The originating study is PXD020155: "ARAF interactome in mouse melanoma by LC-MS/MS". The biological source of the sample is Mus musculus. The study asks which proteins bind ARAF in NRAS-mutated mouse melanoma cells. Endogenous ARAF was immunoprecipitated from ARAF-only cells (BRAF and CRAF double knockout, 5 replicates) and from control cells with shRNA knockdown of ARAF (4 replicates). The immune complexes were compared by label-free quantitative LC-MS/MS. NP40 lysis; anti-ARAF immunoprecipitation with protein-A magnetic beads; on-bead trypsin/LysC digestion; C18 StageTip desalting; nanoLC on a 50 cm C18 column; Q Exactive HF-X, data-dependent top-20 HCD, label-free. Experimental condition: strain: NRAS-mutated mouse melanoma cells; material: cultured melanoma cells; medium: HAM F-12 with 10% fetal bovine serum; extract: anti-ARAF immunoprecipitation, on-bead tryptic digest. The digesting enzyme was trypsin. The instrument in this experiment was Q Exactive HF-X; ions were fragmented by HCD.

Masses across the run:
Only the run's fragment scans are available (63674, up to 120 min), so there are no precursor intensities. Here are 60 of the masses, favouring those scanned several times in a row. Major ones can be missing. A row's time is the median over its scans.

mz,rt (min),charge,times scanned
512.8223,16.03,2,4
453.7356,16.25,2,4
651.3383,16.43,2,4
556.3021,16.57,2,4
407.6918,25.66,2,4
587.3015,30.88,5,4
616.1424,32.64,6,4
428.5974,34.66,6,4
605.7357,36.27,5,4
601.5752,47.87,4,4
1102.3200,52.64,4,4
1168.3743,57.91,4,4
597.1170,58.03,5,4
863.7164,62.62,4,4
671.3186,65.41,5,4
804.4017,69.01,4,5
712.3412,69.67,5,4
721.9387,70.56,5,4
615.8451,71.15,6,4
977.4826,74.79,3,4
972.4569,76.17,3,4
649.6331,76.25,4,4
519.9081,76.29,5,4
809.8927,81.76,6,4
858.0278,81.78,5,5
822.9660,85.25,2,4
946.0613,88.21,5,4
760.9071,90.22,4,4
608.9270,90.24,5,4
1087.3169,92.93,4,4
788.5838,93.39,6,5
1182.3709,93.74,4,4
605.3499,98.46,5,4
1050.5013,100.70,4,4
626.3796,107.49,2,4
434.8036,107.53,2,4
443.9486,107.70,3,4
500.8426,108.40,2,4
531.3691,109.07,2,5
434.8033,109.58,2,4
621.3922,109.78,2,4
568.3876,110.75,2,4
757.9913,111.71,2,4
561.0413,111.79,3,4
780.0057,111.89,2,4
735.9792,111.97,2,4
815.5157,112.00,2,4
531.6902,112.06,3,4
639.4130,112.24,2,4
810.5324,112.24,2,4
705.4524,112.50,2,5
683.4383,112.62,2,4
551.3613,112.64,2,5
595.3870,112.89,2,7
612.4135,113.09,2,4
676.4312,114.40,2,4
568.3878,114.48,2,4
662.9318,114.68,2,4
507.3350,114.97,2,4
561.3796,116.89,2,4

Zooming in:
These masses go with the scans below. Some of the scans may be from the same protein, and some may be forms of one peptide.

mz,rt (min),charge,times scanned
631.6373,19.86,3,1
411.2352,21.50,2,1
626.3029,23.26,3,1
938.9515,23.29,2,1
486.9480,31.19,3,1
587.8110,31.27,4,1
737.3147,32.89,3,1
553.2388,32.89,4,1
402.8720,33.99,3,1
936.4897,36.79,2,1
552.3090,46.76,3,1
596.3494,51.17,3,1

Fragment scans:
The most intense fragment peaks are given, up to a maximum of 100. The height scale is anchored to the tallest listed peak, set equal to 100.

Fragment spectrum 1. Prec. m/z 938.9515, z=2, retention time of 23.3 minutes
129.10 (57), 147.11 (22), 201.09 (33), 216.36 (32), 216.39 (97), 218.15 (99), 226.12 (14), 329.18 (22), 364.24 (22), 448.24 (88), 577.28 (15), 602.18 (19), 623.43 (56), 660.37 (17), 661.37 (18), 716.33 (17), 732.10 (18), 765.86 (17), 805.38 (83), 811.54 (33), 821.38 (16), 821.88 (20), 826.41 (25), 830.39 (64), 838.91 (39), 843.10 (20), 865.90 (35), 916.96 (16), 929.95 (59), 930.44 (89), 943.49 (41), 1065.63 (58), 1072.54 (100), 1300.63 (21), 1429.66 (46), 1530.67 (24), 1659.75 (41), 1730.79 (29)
Labelled peaks: {"y1": 147.11, "y2": 218.15, "y4": 448.24, "y5": 577.28, "y7": 805.38, "y14++": 838.91, "b2": 201.09, "b8": 943.49, "b9": 1072.54, "b11": 1300.63, "b12": 1429.66, "b13++": 765.86, "b14": 1659.75, "b14++": 830.39, "b15": 1730.79, "b15++": 865.90, "y1-H2O": 129.10, "y3-H2O": 329.18, "y12-H2O++": 716.33, "b14-H2O++": 821.38, "b14-NH3++": 821.88, "parent-H2O++": 929.95, "parent-NH3++": 930.44}
Possible peptides:
1. AEVKERTEEPMETEAK, probability 99%
Protein: Chromodomain-helicase-DNA-binding protein 4 (Chd4, Q6PDQ2)

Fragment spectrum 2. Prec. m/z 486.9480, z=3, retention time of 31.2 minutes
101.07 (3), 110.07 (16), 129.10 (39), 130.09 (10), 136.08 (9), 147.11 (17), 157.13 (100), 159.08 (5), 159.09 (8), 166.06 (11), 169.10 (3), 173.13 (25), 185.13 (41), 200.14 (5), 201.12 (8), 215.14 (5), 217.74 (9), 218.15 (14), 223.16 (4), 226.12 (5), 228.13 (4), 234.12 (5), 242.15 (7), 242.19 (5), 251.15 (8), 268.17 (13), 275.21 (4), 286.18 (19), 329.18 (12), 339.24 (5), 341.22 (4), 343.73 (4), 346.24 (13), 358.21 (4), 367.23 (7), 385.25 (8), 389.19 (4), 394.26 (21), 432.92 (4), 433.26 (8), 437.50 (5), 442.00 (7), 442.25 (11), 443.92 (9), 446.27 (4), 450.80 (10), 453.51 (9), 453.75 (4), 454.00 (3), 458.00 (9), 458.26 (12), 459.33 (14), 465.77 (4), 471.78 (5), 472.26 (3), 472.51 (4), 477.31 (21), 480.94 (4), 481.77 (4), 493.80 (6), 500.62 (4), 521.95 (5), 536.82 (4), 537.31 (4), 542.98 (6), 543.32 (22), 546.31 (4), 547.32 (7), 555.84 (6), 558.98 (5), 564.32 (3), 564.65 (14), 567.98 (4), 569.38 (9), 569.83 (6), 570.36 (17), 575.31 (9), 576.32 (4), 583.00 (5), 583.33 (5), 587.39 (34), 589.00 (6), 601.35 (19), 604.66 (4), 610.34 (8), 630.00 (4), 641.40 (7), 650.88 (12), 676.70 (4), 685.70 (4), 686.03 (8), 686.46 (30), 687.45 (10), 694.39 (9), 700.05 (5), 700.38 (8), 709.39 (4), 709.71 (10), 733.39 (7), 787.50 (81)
Labelled peaks: {"y1": 147.11, "y2": 275.21, "y3": 346.24, "y7": 787.50, "y7++": 394.26, "y9++": 536.82, "y10++": 601.35, "y11++": 650.88, "y12++": 694.39, "b2": 159.08, "y1-H2O": 129.10, "y1-NH3": 130.09, "y7-H2O++": 385.25, "parent-H2O+++": 480.94, "imm Q": 101.07}
Possible peptides:
1. ASVEERITQVAKK, probability 99%
Protein: Chromodomain-helicase-DNA-binding protein 4 (Chd4, Q6PDQ2)

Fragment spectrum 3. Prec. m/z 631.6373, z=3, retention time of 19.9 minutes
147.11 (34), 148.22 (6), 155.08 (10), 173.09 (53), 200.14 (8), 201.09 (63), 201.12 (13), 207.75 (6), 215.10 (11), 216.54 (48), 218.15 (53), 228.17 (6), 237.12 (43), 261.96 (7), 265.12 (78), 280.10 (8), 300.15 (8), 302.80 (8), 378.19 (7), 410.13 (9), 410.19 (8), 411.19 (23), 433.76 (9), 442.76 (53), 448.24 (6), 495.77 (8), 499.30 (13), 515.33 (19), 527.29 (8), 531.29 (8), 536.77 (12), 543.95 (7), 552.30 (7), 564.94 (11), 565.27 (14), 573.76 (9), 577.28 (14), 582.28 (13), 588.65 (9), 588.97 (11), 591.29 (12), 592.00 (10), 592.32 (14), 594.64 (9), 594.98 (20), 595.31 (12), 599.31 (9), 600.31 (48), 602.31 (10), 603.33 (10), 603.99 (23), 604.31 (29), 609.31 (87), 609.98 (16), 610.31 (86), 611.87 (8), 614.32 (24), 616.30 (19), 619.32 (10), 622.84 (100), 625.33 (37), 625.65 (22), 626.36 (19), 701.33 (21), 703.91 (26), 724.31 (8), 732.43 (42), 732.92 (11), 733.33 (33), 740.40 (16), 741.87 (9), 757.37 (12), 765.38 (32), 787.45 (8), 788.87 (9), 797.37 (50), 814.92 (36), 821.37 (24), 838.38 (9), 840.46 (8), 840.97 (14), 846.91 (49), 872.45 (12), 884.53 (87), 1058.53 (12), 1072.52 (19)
Compared with scan 1, this peptide measures about 16.00 Da heavier. The peaks in common include scan 1's b2, b9, y1, y2, y4 and y5. Moved by the same mass, divided by the ion's charge: that scan's b14++ to 838.38, y7 to 821.37, y14++ to 846.91.
Labelled peaks: {"y1": 147.11, "y2": 218.15, "y4": 448.24, "y5": 577.28, "y6": 724.31, "y7": 821.37, "y7++": 411.19, "y12++": 733.33, "y13++": 797.37, "y14++": 846.91, "b2": 201.09, "b3": 300.15, "b9": 1072.52, "b9++": 536.77, "b14++": 838.38, "y2-H2O": 200.14, "y2-NH3": 201.12, "y12-CH4SO++": 701.33, "y13-CH4SO++": 765.38, "y13-NH3++": 788.87, "y14-CH4SO++": 814.92, "a2": 173.09}
Possible peptides:
1. AEVKERTEEPM[+15.9949]ETEAK, probability 99%
Protein: Chromodomain-helicase-DNA-binding protein 4 (Chd4, Q6PDQ2)

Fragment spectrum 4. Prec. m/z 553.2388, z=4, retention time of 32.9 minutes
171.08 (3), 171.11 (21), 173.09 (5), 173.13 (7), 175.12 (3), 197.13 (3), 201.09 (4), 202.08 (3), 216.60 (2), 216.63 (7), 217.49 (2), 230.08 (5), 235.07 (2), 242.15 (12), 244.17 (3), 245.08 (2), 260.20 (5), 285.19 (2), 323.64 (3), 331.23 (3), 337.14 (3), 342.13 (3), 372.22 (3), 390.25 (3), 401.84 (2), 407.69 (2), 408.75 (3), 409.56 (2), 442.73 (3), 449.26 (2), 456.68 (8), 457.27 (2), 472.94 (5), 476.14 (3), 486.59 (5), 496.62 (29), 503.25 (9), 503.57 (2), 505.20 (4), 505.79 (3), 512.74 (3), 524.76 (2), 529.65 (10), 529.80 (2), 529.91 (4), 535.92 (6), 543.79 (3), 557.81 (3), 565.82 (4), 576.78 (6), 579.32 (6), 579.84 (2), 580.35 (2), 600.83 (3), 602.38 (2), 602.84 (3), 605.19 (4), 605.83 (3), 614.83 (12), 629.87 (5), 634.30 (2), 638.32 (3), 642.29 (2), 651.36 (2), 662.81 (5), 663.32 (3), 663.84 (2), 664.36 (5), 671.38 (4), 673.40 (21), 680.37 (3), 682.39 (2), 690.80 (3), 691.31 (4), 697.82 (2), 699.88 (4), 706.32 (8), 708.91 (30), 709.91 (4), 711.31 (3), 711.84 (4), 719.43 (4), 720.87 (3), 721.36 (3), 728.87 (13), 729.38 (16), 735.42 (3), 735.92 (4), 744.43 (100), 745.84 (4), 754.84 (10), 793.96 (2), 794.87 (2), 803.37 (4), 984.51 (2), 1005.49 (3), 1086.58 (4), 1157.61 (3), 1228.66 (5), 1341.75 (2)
Labelled peaks: {"y3": 390.25, "y9": 1005.49, "y9++": 503.25, "y10++": 576.78, "y11++": 634.30, "y12++": 662.81, "y13++": 706.32, "y14++": 754.84, "y14+++": 503.57, "y15++": 803.37, "y15+++": 535.92, "b2": 230.08, "b4": 476.14, "b5": 605.19, "y13-NH3++": 697.82, "y14-H2O++": 745.84, "y15-NH3++": 794.87, "a2": 202.08}
Possible peptides:
1. NDMDEPPSGDFGGDEEKSRK, probability 90%
Protein: Chromodomain-helicase-DNA-binding protein 4 (Chd4, Q6PDQ2)

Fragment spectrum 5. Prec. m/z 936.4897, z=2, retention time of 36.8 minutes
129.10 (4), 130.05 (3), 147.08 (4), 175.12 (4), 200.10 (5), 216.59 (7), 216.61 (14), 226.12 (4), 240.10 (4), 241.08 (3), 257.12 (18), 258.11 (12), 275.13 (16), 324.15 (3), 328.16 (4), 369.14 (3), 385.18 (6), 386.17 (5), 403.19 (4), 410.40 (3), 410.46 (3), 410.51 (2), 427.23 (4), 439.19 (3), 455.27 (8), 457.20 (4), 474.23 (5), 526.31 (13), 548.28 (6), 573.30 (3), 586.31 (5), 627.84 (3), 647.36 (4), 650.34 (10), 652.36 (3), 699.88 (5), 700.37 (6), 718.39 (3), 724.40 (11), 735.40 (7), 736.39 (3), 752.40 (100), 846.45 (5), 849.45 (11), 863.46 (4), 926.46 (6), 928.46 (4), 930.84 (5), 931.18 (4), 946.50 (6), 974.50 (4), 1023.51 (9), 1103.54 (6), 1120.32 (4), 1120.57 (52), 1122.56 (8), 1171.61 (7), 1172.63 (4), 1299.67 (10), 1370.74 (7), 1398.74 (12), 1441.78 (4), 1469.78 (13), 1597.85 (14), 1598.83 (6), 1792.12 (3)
Labelled peaks: {"y1": 147.08, "y2": 275.13, "y3": 403.19, "y4": 474.23, "y5": 573.30, "y8": 926.46, "y9": 1023.51, "y10": 1120.57, "b4": 455.27, "b5": 526.31, "b7": 752.40, "b8": 849.45, "b9": 946.50, "b11": 1171.61, "b11++": 586.31, "b12": 1299.67, "b12++": 650.34, "b13": 1398.74, "b13++": 699.88, "b14": 1469.78, "b14++": 735.40, "b15": 1597.85, "b16++": 863.46, "y1-NH3": 130.05, "y2-H2O": 257.12, "y2-NH3": 258.11, "y3-H2O": 385.18, "y3-NH3": 386.17, "y4-NH3": 457.20, "y10-NH3": 1103.54, "a7": 724.40, "a14": 1441.78, "internal AQ": 200.10, "internal PQ": 226.12, "internal PEP": 324.15, "internal QQVA": 427.23, "internal PPPQQ": 548.28, "b13++ isotope": 700.37}
Possible peptides:
1. LANRAPEPPPQQVAQQQ, probability 99%
Protein: Chromodomain-helicase-DNA-binding protein 4 (Chd4, Q6PDQ2)

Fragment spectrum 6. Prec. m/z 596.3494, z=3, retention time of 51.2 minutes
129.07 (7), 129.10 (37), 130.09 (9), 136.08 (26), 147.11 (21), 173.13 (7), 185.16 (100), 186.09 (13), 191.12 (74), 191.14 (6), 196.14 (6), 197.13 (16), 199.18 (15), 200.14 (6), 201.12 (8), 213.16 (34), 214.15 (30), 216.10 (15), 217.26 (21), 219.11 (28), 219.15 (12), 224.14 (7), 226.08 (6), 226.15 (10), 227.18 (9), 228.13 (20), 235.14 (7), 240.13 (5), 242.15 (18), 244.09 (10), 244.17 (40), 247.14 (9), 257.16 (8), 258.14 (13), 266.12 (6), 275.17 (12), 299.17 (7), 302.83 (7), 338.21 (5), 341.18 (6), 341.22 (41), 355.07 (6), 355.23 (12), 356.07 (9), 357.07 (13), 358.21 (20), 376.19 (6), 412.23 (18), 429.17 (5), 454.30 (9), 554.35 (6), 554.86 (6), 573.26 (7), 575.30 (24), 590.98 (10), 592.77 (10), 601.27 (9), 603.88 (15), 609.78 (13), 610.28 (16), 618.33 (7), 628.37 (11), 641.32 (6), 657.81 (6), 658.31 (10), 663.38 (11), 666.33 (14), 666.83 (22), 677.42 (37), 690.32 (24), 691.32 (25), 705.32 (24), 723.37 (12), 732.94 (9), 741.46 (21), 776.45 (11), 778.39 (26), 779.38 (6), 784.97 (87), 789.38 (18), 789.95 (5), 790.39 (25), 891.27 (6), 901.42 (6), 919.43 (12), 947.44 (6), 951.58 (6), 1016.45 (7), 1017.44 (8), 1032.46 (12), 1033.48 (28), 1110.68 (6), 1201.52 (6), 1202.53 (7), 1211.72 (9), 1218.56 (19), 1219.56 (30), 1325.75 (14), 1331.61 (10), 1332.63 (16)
Labelled peaks: {"y1": 147.11, "y2": 244.17, "y3": 358.21, "y6": 628.37, "y7": 741.46, "y9": 951.58, "y10++": 554.35, "y11++": 603.88, "y12++": 677.42, "y14++": 784.97, "b2": 219.11, "y1-H2O": 129.10, "y1-NH3": 130.09, "y2-H2O": 226.15, "y3-NH3": 341.18, "y4-NH3++": 235.14, "y13-NH3++": 732.94, "y14-NH3++": 776.45, "a2": 191.12}
Possible peptides:
1. AFSQFVRPLIAAKNPK, probability 99%
Protein: Chromodomain-helicase-DNA-binding protein 4 (Chd4, Q6PDQ2)
Probable second peptide in the scan: IVQLLGQNEVDYHQK [z=3] - b2 213.16, y2 275.17, b3 341.22, y3 412.23, b4 454.30, y4 575.30, y5 690.32, y6 789.38, y8 1032.46

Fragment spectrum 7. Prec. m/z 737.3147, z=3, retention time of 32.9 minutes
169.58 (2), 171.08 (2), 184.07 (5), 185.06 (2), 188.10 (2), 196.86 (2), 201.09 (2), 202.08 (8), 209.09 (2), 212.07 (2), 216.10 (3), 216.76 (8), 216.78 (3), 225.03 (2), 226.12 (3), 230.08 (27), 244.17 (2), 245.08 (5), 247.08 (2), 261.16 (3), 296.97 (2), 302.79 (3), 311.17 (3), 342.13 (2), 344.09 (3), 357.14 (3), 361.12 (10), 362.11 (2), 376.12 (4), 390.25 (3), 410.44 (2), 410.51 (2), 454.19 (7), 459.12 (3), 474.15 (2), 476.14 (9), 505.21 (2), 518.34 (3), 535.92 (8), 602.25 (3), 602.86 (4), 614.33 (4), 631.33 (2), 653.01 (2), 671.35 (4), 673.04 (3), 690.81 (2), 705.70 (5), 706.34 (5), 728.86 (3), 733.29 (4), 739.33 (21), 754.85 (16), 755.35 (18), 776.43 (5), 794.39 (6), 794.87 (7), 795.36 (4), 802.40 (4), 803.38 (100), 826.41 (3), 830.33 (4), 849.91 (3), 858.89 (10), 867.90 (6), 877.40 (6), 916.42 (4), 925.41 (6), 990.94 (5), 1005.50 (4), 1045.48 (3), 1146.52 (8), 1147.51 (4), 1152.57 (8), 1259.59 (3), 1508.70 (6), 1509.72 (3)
The same neutral mass as scan 4, at another charge and at about the same time. Shared peaks include scan 4's b2, b4, y3, y9, y14++ and y15++.
Labelled peaks: {"y3": 390.25, "y4": 518.34, "y6": 776.43, "y9": 1005.50, "y10": 1152.57, "y14": 1508.70, "y14++": 754.85, "y15++": 803.38, "y16++": 867.90, "y17++": 925.41, "y18++": 990.94, "b2": 230.08, "b3": 361.12, "b4": 476.14, "y15-NH3++": 794.87, "y16-H2O++": 858.89, "y17-H2O++": 916.42, "b2-H2O": 212.07, "b3-NH3": 344.09, "b4-NH3": 459.12, "a2": 202.08, "internal DE": 245.08, "internal DM": 247.08, "internal DEP": 342.13, "internal PSGD": 357.14, "internal MDE": 376.12, "internal PPSGD": 454.19, "y14++ isotope": 755.35}
Possible peptides:
1. NDMDEPPSGDFGGDEEKSRK, probability 99%
Protein: Chromodomain-helicase-DNA-binding protein 4 (Chd4, Q6PDQ2)

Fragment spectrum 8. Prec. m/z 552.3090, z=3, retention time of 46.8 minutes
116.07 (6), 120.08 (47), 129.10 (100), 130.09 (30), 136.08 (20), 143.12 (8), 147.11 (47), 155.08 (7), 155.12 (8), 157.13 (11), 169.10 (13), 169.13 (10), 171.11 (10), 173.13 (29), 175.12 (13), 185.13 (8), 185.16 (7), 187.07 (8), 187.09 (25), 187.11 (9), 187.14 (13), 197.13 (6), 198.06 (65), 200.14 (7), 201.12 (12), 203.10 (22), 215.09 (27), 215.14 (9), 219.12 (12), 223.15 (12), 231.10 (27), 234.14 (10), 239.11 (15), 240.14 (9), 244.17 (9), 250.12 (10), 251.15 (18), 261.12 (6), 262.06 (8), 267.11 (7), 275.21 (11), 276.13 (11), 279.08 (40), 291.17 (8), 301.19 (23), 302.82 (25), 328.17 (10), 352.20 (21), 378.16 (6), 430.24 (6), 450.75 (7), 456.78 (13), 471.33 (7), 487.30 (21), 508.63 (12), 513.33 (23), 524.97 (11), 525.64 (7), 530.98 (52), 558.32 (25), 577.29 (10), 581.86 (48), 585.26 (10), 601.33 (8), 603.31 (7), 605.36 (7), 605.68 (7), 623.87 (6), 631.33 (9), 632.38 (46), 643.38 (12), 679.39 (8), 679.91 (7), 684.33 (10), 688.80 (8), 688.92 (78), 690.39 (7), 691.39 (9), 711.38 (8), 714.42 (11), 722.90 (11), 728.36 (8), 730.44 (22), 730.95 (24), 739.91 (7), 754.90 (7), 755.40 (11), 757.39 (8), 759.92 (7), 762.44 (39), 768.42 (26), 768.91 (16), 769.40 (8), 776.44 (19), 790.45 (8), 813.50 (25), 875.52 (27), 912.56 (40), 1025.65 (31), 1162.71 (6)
Labelled peaks: {"y1": 147.11, "y2": 234.14, "y3": 291.17, "y6": 558.32, "y7": 714.42, "y8": 813.50, "y9": 912.56, "y9++": 456.78, "y10": 1025.65, "y10++": 513.33, "y11": 1162.71, "y11++": 581.86, "y12++": 632.38, "y13++": 688.92, "y14++": 762.44, "y14+++": 508.63, "b2": 279.08, "b13++": 711.38, "b14++": 754.90, "y1-H2O": 129.10, "y1-NH3": 130.09, "y12-NH3++": 623.87, "y13-H2O++": 679.91, "y14-CH4SO++": 730.44, "b2-CH4SO": 215.09, "b3-CH4SO": 328.17, "parent-CH4SO+++": 530.98, "internal LTH": 352.20, "b14++ isotope": 755.40}
Possible peptides:
1. MM[+15.9949]LTHLVVRPGLGSK, probability 95%
Protein: Chromodomain-helicase-DNA-binding protein 4 (Chd4, Q6PDQ2) (or a close relative)

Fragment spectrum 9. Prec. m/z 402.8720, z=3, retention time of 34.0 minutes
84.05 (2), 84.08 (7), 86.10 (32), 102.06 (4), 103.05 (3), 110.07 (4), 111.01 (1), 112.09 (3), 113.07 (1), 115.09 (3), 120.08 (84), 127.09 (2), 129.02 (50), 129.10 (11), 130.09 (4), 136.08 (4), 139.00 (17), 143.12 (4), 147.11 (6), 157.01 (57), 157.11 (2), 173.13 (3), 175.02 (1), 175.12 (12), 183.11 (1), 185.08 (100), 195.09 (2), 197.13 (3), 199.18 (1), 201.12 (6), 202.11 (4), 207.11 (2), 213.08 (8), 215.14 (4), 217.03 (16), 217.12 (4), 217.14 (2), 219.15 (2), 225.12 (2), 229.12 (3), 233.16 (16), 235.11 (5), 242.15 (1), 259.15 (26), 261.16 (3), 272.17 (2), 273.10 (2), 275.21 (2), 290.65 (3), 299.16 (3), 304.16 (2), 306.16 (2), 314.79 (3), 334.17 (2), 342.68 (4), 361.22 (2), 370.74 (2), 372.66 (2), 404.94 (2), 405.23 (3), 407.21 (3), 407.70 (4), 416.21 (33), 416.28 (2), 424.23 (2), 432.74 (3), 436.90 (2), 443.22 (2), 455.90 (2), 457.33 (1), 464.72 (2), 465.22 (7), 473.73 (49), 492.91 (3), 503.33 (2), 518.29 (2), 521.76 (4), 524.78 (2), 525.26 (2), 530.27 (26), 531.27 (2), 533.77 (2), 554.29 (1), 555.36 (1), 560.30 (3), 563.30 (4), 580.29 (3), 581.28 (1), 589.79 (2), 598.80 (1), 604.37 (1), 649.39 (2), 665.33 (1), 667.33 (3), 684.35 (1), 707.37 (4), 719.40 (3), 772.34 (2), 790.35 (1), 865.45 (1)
Labelled peaks: {"y1": 175.12, "y2": 304.16, "y4++": 299.16, "y5++": 342.68, "y6++": 416.21, "y7++": 473.73, "y8++": 530.27, "b2": 261.16, "y1-H2O": 157.11, "y4-NH3": 580.29, "y4-NH3++": 290.65, "y5-NH3": 667.33, "y5-NH3++": 334.17, "y6-H2O++": 407.21, "y6-NH3++": 407.70, "y7-H2O++": 464.72, "y7-NH3++": 465.22, "y8-NH3++": 521.76, "b7-H2O++": 443.22, "a2": 233.16, "imm E-H2O": 84.05, "imm L/I": 86.10, "imm E": 102.06, "imm H": 110.07, "imm R-NH3": 112.09, "imm F": 120.08}
Possible peptides:
1. FLDFSHRER, probability 99%
Protein: SAFB-like transcription modulator (Sltm, Q8CH25)

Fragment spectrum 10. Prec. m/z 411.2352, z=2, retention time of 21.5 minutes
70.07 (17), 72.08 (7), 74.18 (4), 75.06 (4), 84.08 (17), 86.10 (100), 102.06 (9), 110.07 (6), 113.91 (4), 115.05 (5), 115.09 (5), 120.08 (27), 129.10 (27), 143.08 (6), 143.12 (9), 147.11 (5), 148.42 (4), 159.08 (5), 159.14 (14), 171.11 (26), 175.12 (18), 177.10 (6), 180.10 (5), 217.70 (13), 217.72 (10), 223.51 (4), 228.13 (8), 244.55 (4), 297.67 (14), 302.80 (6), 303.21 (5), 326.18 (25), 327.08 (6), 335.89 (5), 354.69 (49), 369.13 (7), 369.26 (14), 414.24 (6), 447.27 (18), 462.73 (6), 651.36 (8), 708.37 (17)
Labelled peaks: {"y1": 175.12, "y2": 303.21, "y4": 447.27, "y5++": 297.67, "y6": 651.36, "y6++": 326.18, "y7": 708.37, "y7++": 354.69, "b2": 171.11, "b3": 228.13, "a2": 143.12, "internal GG": 115.05, "imm K-NH3": 84.08, "imm L/I": 86.10, "imm F": 120.08}
Possible peptides:
1. LGGFGSKR, probability 99%
Protein: Chromodomain-helicase-DNA-binding protein 4 (Chd4, Q6PDQ2)

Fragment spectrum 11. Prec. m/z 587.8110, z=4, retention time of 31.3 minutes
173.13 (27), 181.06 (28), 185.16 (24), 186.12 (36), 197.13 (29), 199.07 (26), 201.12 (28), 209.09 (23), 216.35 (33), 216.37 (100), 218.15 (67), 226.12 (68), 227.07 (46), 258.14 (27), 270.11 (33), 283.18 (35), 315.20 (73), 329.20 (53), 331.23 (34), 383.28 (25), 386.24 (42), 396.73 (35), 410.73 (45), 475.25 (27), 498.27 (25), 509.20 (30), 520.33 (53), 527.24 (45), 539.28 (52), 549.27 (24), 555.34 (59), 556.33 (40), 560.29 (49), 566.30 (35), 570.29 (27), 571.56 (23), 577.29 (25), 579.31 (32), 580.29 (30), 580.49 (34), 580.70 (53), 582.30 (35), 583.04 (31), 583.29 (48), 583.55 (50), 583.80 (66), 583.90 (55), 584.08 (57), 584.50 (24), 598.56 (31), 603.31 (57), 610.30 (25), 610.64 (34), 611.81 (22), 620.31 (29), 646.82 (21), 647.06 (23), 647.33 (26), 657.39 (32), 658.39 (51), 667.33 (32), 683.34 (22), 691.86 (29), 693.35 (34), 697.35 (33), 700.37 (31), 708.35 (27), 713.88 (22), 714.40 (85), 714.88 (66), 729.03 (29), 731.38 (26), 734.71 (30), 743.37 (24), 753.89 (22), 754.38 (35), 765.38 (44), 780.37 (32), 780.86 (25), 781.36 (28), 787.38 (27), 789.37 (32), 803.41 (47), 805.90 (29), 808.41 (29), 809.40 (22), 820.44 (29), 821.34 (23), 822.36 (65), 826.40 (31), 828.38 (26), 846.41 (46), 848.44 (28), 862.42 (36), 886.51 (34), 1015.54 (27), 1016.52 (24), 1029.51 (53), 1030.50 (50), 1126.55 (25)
Labelled peaks: {"y6": 658.39, "y7++": 386.24, "y8": 886.51, "y9": 1015.54, "y12++": 700.37, "y14++": 846.41, "y15+++": 610.30, "b3": 383.28, "b4": 520.33, "b5": 657.39, "b5++": 329.20, "b6++": 410.73, "b7++": 475.25, "b8++": 539.28, "b9++": 603.31, "b10++": 667.33, "b12++": 789.37, "b18+++": 734.71, "y2-H2O": 186.12, "y12-NH3++": 691.86, "b12-H2O++": 780.37, "b12-NH3++": 780.86, "parent-NH3++++": 583.55, "parent-NH3++++ isotope": 583.80, "y15+++ isotope": 610.64, "b12-NH3++ isotope": 781.36}
Possible peptides:
1. LLRHHYEQQQEDLARNLGK, probability 99%
Protein: Chromodomain-helicase-DNA-binding protein 4 (Chd4, Q6PDQ2) (or a close relative)

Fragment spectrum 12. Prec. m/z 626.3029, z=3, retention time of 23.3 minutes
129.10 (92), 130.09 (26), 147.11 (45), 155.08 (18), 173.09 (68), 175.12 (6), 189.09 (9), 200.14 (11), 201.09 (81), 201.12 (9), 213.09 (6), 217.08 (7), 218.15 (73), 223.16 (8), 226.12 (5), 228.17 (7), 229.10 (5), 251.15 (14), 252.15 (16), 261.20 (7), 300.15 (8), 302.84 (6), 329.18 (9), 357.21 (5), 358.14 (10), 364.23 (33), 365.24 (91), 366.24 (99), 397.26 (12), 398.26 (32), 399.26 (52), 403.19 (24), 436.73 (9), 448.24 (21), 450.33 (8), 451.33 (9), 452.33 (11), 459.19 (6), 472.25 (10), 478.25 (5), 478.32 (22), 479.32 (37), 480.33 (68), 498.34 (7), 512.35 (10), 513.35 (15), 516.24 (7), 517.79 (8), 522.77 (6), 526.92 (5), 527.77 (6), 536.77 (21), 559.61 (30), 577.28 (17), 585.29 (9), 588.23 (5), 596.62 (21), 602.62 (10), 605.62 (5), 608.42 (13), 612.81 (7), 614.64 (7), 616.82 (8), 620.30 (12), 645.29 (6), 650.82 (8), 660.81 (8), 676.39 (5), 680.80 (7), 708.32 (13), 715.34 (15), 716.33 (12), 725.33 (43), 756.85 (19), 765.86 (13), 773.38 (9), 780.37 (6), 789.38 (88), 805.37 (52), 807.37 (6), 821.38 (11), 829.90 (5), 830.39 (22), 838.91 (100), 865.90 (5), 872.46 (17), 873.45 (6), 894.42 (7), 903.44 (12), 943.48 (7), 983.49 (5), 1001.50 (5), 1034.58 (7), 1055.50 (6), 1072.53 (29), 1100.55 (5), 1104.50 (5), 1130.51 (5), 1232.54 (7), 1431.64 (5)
Same neutral mass as scan 1, in a different charge state and at about the same time. The peaks in common include that scan's b13++, b15++, y1, y2, y4, y5, y7 and y14++.
Labelled peaks: {"y1": 147.11, "y2": 218.15, "y4": 448.24, "y5": 577.28, "y6": 708.32, "y7": 805.37, "y7++": 403.19, "y11++": 660.81, "y12++": 725.33, "y13++": 789.38, "y14++": 838.91, "y14+++": 559.61, "y15++": 903.44, "y15+++": 602.62, "b2": 201.09, "b3": 300.15, "b6++": 357.21, "b8": 943.48, "b8++": 472.25, "b9": 1072.53, "b9++": 536.77, "b10++": 585.29, "b11++": 650.82, "b12++": 715.34, "b13++": 765.86, "b15++": 865.90, "y1-H2O": 129.10, "y1-NH3": 130.09, "y2-H2O": 200.14, "y2-NH3": 201.12, "y3-H2O": 329.18, "y12-H2O": 1431.64, "y12-H2O++": 716.33, "y13-H2O++": 780.37, "y14-H2O++": 829.90, "y15-H2O++": 894.42, "b9-NH3": 1055.50, "b9-H2O++": 527.77, "b13-H2O++": 756.85, "b14-H2O++": 821.38, "a2": 173.09, "parent-H2O+++": 620.30, "internal VK": 228.17, "internal PM": 229.10, "internal EPM": 358.14, "internal PMET": 459.19, "internal ERTE": 516.24, "internal PMETE": 588.23}
Possible peptides:
1. AEVKERTEEPMETEAK, probability 99%
Protein: Chromodomain-helicase-DNA-binding protein 4 (Chd4, Q6PDQ2)

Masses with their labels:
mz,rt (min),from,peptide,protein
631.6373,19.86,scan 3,AEVKERTEEPM[+15.9949]ETEAK,Chd4
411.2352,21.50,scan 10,LGGFGSKR,Chd4
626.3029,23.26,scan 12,AEVKERTEEPMETEAK,Chd4
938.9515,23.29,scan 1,AEVKERTEEPMETEAK,Chd4
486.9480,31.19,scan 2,ASVEERITQVAKK,Chd4
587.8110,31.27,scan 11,LLRHHYEQQQEDLARNLGK,Chd4 (or a close relative)
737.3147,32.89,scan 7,NDMDEPPSGDFGGDEEKSRK,Chd4
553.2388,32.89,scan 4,NDMDEPPSGDFGGDEEKSRK,Chd4
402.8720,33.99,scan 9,FLDFSHRER,Sltm
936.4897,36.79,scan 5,LANRAPEPPPQQVAQQQ,Chd4
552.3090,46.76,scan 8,MM[+15.9949]LTHLVVRPGLGSK,Chd4 (or a close relative)
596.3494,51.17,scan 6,AFSQFVRPLIAAKNPK,Chd4

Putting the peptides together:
- Scans 1, 2, 3, 4, 5, 6, 7, 8, 10, 11 and 12: 8 peptides of Chromodomain-helicase-DNA-binding protein 4 (Chd4, Q6PDQ2). These scans cover residues 173-188, 291-298, 571-590, 1171-1183, 1185-1199, 1310-1328, 1624-1639 and 1899-1915 of its 1915 residues. 2 of the peptides could also come from a close relative.